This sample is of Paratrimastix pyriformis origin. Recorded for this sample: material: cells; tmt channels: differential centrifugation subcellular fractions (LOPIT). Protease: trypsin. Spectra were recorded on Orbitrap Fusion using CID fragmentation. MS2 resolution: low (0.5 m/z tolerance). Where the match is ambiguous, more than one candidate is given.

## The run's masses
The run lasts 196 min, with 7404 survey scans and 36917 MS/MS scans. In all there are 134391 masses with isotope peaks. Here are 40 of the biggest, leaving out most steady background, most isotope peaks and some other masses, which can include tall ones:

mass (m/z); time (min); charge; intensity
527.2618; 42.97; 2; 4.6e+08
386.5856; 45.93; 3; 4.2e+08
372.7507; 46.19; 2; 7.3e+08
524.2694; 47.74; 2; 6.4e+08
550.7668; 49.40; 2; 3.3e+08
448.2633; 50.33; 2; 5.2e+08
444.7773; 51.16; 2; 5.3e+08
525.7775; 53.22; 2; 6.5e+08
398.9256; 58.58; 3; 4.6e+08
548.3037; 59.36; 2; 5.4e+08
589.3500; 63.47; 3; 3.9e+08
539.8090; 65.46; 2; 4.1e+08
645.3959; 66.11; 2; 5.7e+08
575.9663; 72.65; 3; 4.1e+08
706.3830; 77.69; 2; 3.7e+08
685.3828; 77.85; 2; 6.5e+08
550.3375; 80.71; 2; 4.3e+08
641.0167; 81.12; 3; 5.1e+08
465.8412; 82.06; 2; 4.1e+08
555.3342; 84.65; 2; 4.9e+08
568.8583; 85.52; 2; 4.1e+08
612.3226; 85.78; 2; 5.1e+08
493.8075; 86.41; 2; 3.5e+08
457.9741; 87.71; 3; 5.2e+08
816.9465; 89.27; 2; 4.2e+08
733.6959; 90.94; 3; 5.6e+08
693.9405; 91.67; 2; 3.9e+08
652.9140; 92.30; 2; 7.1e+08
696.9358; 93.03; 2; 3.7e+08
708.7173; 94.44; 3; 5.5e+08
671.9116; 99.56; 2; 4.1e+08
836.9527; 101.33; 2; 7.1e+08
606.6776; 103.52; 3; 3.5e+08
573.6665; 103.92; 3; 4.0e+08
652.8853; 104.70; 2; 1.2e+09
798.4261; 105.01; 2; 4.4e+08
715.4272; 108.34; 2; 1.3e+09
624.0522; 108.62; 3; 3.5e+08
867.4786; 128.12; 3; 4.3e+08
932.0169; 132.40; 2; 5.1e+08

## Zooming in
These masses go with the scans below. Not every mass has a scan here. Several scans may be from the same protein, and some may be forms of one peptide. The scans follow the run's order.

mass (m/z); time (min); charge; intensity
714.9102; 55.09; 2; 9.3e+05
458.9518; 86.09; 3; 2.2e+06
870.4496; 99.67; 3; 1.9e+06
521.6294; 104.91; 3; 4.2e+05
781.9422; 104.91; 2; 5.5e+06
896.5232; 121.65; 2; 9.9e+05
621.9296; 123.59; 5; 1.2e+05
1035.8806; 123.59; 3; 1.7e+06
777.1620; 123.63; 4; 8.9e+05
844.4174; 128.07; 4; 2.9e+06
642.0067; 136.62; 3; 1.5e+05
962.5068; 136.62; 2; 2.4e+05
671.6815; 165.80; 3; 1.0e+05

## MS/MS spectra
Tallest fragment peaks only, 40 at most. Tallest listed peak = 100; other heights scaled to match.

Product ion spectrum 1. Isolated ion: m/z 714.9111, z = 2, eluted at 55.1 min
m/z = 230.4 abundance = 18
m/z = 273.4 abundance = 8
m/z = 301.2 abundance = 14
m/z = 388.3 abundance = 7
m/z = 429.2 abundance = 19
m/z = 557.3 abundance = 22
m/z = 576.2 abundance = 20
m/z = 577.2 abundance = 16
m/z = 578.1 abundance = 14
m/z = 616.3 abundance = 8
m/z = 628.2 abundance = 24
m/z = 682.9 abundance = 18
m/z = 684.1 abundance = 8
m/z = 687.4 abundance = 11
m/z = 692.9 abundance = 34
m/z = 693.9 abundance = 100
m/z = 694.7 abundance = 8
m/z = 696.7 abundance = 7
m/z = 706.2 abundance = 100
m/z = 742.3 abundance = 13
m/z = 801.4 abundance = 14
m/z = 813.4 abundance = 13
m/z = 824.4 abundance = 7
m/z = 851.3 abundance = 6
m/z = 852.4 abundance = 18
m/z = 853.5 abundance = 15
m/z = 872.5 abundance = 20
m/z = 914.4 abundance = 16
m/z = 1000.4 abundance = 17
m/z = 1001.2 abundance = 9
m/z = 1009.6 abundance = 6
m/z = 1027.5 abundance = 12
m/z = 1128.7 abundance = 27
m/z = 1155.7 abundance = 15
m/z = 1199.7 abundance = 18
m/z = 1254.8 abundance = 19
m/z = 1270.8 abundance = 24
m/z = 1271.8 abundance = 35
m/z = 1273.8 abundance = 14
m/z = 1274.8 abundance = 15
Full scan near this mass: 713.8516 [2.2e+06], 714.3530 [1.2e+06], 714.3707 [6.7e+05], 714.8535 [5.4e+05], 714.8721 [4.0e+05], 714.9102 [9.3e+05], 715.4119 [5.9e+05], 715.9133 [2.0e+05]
Fragment ions:
706.2,precursor-H2O²⁺
1128.7,y10
628.2,b4
557.3,b3
872.5,y8
429.2,b2
1254.8,b10
1000.4,y9
914.4,b7
1155.7,b9
301.2,b1
801.4,y7
742.3,b5
813.4,b6
1027.5,b8
687.4,y6
616.3,y5
1009.6,b8-H2O
Match: (tmt)-AQQANATLQVR
Est. probability: 99%
Not ruled out: nothing close
From: CCDC77 protein (PAPYR_1818, A0ABQ8UTF5)

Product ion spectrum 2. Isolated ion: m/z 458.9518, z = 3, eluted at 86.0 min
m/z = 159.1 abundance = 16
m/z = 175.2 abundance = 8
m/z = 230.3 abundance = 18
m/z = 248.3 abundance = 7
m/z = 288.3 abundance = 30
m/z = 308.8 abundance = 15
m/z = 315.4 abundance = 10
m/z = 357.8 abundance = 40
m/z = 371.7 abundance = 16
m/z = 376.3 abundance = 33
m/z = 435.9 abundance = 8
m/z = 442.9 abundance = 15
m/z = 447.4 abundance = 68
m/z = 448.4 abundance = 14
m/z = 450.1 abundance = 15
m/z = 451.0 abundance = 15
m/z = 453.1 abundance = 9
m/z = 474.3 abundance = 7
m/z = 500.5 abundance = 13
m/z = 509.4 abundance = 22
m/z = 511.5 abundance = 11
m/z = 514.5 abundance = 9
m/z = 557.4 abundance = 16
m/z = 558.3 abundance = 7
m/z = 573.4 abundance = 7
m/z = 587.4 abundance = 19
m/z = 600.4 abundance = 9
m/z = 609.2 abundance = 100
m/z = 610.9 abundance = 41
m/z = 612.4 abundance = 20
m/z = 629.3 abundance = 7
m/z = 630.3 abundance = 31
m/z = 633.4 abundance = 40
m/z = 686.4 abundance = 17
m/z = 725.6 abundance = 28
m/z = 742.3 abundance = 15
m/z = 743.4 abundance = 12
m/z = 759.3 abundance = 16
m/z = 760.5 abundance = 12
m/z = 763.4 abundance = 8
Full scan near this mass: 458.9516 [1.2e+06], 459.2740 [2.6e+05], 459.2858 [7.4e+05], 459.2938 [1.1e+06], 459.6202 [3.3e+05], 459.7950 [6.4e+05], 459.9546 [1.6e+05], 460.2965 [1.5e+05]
Fragment ions:
447.4,y2
633.4,y3
376.3,y1
612.4,b3-NH3
371.7,b4²⁺
159.1,imm W
742.3,b4
448.4,y2 isotope
500.5,b6²⁺
315.4,b3²⁺
453.1,precursor-H2O³⁺
629.3,b3
Match: (tmt)-RGWIWAK(tmt)
Est. probability: 99%
Not ruled out: nothing close
From: L-type lectin-like domain-containing protein (PAPYR_3401, A0ABQ8URN2)

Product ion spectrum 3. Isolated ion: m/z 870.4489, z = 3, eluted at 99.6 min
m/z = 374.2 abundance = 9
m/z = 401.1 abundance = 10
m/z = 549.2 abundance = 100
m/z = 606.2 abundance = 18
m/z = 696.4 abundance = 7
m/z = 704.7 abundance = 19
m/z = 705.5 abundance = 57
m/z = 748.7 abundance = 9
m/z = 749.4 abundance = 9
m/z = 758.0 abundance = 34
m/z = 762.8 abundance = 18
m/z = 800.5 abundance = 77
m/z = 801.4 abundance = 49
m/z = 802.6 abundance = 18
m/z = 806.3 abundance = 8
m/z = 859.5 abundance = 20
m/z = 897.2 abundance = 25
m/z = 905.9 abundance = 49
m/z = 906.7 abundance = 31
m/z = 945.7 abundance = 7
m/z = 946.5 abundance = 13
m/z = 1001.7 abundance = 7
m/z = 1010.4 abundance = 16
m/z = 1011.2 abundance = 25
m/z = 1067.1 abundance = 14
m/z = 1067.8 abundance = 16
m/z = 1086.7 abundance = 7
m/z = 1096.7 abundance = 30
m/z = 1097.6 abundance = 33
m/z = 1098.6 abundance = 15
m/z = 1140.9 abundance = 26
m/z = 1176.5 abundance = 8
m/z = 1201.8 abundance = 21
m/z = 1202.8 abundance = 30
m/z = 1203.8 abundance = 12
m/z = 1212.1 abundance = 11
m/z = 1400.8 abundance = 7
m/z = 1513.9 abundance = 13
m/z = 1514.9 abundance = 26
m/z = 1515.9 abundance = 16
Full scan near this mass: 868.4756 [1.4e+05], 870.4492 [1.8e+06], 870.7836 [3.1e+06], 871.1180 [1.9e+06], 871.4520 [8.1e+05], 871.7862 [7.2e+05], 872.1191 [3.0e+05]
Fragment ions:
549.2,y10²⁺
800.5,y7
801.4,y7 isotope
905.9,b17²⁺
1096.7,y10
1201.8,b11
859.5,b8-NH3
606.2,y11²⁺
762.8,y14²⁺
1010.4,y18²⁺
1513.9,b14
401.1,y7²⁺
748.7,b14-H2O²⁺
374.2,y3
806.3,b15²⁺
1086.7,b10
Match: TSAAFLERPLDPTNPQAPLTDAQR
Est. probability: 90%
Not ruled out: nothing close
From: L-type lectin-like domain-containing protein (PAPYR_3401, A0ABQ8URN2)

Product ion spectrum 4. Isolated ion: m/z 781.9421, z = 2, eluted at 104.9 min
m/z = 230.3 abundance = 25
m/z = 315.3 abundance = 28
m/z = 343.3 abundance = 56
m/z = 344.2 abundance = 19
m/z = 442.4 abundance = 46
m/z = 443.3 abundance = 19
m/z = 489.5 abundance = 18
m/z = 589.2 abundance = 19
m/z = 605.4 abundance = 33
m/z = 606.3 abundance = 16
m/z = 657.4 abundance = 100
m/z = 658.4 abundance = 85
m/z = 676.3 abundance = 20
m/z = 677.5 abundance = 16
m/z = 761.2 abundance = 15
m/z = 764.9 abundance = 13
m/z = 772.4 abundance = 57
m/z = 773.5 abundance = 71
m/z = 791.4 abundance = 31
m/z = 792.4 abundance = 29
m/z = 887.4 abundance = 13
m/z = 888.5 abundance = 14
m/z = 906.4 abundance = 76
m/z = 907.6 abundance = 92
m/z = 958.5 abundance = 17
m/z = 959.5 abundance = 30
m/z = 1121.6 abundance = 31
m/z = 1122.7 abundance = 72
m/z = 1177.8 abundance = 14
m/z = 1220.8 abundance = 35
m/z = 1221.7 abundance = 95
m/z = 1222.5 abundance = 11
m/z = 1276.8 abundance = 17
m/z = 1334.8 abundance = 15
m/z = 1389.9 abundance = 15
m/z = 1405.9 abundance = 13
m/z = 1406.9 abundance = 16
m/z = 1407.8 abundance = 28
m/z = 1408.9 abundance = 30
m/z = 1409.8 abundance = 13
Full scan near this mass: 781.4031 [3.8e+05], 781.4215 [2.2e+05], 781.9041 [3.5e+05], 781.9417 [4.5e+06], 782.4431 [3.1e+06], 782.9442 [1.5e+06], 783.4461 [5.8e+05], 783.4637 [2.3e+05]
Fragment ions:
657.4,y6
906.4,b6
772.4,y7
343.3,b1
442.4,b2
1220.8,y11
605.4,b3
791.4,b5
1121.6,y10
959.5,b7-H2O
315.3,a1
676.3,b4
443.3,b2 isotope
958.5,y9
606.3,b3 isotope
888.5,b6-H2O
887.4,y8
Match: (tmt)-IVYADDAQAVLR
Est. probability: 99%
Not ruled out: nothing close
From: ornithine decarboxylase (PAPYR_4809, A0ABQ8UNI4)

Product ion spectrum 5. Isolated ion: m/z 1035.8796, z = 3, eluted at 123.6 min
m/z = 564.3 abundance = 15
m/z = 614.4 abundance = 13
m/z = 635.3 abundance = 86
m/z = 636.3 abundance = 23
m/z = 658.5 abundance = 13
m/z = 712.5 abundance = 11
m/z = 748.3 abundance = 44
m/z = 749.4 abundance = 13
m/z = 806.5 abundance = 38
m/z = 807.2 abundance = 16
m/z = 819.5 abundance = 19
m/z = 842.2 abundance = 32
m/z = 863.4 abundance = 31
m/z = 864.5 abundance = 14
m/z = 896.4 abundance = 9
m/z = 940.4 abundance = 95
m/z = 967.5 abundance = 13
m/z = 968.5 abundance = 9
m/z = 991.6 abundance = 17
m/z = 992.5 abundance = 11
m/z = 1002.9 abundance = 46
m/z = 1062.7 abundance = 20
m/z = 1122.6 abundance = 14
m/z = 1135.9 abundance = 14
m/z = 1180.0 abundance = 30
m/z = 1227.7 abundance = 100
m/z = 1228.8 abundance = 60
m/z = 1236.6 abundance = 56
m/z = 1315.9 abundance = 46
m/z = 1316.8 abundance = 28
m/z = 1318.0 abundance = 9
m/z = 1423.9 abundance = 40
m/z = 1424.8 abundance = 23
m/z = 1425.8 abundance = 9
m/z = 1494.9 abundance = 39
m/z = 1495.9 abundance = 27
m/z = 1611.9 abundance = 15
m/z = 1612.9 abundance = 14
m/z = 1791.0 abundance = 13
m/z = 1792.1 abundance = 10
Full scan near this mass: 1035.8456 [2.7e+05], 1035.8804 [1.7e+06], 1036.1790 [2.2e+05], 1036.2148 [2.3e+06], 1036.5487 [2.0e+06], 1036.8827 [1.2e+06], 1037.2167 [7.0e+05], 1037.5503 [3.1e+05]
Fragment ions:
1227.7,b10
940.4,y19²⁺
635.3,y5
1228.8,b10 isotope
1236.6,y25²⁺ or b24²⁺
1315.9,y13
1423.9,b12
1494.9,b13
806.5,y16²⁺
842.2,y17²⁺
863.4,b6
1180.0,b23²⁺
1316.8,y13 isotope
1495.9,b13 isotope
636.3,y5 isotope
1424.8,b12 isotope
1062.7,y10
819.5,y7
991.6,y9
1611.9,y16
1122.6,y23²⁺
864.5,b6 isotope
1612.9,y16 isotope
658.5,y13²⁺
614.4,b10²⁺
1791.0,b16
992.5,y9 isotope
712.5,b12²⁺
1792.1,b16 isotope
896.4,b16²⁺
Match: (tmt)-AGEM(ox)TQPAPVPVAPAQPGVATAALPSFER
Est. probability: 90%
Not ruled out: nothing close
From: L-type lectin-like domain-containing protein (PAPYR_3401, A0ABQ8URN2)

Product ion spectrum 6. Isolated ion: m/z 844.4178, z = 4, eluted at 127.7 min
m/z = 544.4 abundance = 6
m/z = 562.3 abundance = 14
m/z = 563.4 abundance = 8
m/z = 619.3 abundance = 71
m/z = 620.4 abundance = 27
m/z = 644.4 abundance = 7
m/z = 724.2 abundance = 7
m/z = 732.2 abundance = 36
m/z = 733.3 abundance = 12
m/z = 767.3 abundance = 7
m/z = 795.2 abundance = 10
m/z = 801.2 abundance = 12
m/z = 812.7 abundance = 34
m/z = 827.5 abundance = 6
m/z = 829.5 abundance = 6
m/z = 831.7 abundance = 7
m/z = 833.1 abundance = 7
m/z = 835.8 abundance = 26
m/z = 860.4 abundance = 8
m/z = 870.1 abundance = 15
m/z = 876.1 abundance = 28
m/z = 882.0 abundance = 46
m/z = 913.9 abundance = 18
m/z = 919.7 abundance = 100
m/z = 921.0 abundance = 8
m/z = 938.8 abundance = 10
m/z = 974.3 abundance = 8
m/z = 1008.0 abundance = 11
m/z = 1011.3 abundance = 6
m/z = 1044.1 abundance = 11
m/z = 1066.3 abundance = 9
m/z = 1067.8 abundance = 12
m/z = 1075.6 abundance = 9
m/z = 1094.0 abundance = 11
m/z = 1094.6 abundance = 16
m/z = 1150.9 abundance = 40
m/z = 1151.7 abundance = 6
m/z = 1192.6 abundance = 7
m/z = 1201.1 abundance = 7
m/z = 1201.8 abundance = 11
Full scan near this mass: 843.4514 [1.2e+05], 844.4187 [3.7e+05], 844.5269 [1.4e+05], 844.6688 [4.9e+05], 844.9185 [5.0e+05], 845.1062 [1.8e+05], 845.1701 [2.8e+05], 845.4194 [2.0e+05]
Fragment ions:
619.3,y6
1150.9,b19²⁺
732.2,y7
620.4,y6 isotope
562.3,y5
733.3,y7 isotope
1008.0,b16²⁺
1094.0,b18²⁺
795.2,y15²⁺
1075.6,y10
860.4,y8
921.0,y17²⁺
1201.1,b20²⁺
644.4,b4
544.4,y5-H2O
Match: (tmt)-VLAMLNDGTINYDHNNDGLTNQLGGC(cam)VAR
Est. probability: 90%
Not ruled out: nothing close
From: L-type lectin-like domain-containing protein (PAPYR_3401, A0ABQ8URN2)

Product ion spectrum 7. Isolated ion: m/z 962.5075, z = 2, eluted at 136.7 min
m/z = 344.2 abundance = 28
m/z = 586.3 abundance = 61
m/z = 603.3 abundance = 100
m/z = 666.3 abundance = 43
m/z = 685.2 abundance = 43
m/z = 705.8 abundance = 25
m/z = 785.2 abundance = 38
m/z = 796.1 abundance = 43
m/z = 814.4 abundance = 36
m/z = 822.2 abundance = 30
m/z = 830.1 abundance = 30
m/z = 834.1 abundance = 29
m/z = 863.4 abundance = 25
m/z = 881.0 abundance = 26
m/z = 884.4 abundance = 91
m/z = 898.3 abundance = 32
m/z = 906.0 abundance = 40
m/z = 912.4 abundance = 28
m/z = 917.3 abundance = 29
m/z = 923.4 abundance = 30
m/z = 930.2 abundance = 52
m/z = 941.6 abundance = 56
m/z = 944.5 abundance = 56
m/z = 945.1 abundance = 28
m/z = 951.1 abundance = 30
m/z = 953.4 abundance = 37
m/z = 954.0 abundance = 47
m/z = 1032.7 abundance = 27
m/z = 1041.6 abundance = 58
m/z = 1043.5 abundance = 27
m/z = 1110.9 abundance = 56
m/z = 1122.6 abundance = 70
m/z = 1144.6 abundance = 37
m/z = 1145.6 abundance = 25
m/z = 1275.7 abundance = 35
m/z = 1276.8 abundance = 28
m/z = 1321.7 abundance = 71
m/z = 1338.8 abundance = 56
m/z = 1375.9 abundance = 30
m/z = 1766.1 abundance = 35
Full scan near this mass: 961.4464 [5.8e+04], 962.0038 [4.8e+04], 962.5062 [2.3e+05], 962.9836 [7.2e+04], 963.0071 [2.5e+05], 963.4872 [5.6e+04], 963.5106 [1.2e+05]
Fragment ions:
603.3,y5
1321.7,b10
586.3,b3
1338.8,y12
1110.9,y10
685.2,b4
953.4,precursor-H2O²⁺
814.4,b5
344.2,b1
Match: (tmt)-NLEVEGFSTDIAMLR
Est. probability: 90%
Not ruled out: nothing close
From: CCDC77 protein (PAPYR_1818, A0ABQ8UTF5)

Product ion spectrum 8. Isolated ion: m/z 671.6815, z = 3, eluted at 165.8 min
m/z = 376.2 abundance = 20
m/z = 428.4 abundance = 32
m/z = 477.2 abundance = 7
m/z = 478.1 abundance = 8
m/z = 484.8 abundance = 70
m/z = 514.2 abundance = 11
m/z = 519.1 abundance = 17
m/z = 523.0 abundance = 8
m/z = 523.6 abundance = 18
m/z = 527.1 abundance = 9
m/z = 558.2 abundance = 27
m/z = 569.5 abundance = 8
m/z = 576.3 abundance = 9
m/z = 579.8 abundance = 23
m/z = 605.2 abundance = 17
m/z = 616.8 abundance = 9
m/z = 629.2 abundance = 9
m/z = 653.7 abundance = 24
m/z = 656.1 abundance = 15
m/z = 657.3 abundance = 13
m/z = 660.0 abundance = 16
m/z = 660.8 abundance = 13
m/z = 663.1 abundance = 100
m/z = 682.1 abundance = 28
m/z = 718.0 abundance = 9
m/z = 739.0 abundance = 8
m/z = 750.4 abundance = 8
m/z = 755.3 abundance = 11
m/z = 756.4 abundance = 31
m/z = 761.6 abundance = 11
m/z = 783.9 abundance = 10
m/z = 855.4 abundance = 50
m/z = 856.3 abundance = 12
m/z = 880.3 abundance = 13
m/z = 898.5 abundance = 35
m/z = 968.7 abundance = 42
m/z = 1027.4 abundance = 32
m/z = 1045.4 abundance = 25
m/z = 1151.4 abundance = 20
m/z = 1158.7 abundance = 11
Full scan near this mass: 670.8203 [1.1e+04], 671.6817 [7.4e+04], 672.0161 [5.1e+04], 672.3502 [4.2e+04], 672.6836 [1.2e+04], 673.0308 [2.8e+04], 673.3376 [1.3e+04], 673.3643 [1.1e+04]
Fragment ions:
484.8,b7²⁺
855.4,b6
968.7,b7
428.4,b6²⁺
756.4,b5
682.1,y5
558.2,b8²⁺ or a3
1045.4,y8
579.8,y9²⁺
523.6,y8²⁺
519.1,y4
880.3,y7-H2O
657.3,b10-H2O²⁺
856.3,b6 isotope
514.2,y8-H2O²⁺
629.2,y10²⁺
739.0,b11-H2O²⁺
Match: (tmt)-WLGLGVIFDTYDNDR
Est. probability: 99%
Not ruled out: nothing close
From: L-type lectin-like domain-containing protein (PAPYR_3401, A0ABQ8URN2)

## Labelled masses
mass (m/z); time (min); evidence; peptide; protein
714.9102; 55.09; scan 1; (tmt)-AQQANATLQVR; CCDC77 protein (A0ABQ8UTF5)
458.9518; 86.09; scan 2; (tmt)-RGWIWAK(tmt); L-type lectin-like domain-containing protein (A0ABQ8URN2)
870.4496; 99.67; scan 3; TSAAFLERPLDPTNPQAPLTDAQR; L-type lectin-like domain-containing protein (A0ABQ8URN2)
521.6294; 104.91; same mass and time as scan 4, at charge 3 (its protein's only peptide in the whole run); (tmt)-IVYADDAQAVLR; ornithine decarboxylase (A0ABQ8UNI4) (rests on one peptide)
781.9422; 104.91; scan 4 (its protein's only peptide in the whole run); (tmt)-IVYADDAQAVLR; ornithine decarboxylase (A0ABQ8UNI4) (rests on one peptide)
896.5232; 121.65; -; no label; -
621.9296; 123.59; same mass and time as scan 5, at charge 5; (tmt)-AGEM(ox)TQPAPVPVAPAQPGVATAALPSFER; L-type lectin-like domain-containing protein (A0ABQ8URN2)
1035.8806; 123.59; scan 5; (tmt)-AGEM(ox)TQPAPVPVAPAQPGVATAALPSFER; L-type lectin-like domain-containing protein (A0ABQ8URN2)
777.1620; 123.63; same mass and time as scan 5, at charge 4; (tmt)-AGEM(ox)TQPAPVPVAPAQPGVATAALPSFER; L-type lectin-like domain-containing protein (A0ABQ8URN2)
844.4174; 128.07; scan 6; (tmt)-VLAMLNDGTINYDHNNDGLTNQLGGC(cam)VAR; L-type lectin-like domain-containing protein (A0ABQ8URN2)
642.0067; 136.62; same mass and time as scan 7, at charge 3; (tmt)-NLEVEGFSTDIAMLR; CCDC77 protein (A0ABQ8UTF5)
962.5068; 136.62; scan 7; (tmt)-NLEVEGFSTDIAMLR; CCDC77 protein (A0ABQ8UTF5)
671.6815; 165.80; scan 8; (tmt)-WLGLGVIFDTYDNDR; L-type lectin-like domain-containing protein (A0ABQ8URN2)

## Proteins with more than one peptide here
- Scans 1 and 7: 2 peptides of CCDC77 protein (PAPYR_1818, A0ABQ8UTF5). These scans cover residues 284-294 and 463-477 of its 535 residues.
- Scans 2, 3, 5, 6 and 8: 5 peptides of L-type lectin-like domain-containing protein (PAPYR_3401, A0ABQ8URN2). These scans cover residues 76-82, 130-144, 151-179, 261-289 and 312-335 of its 502 residues.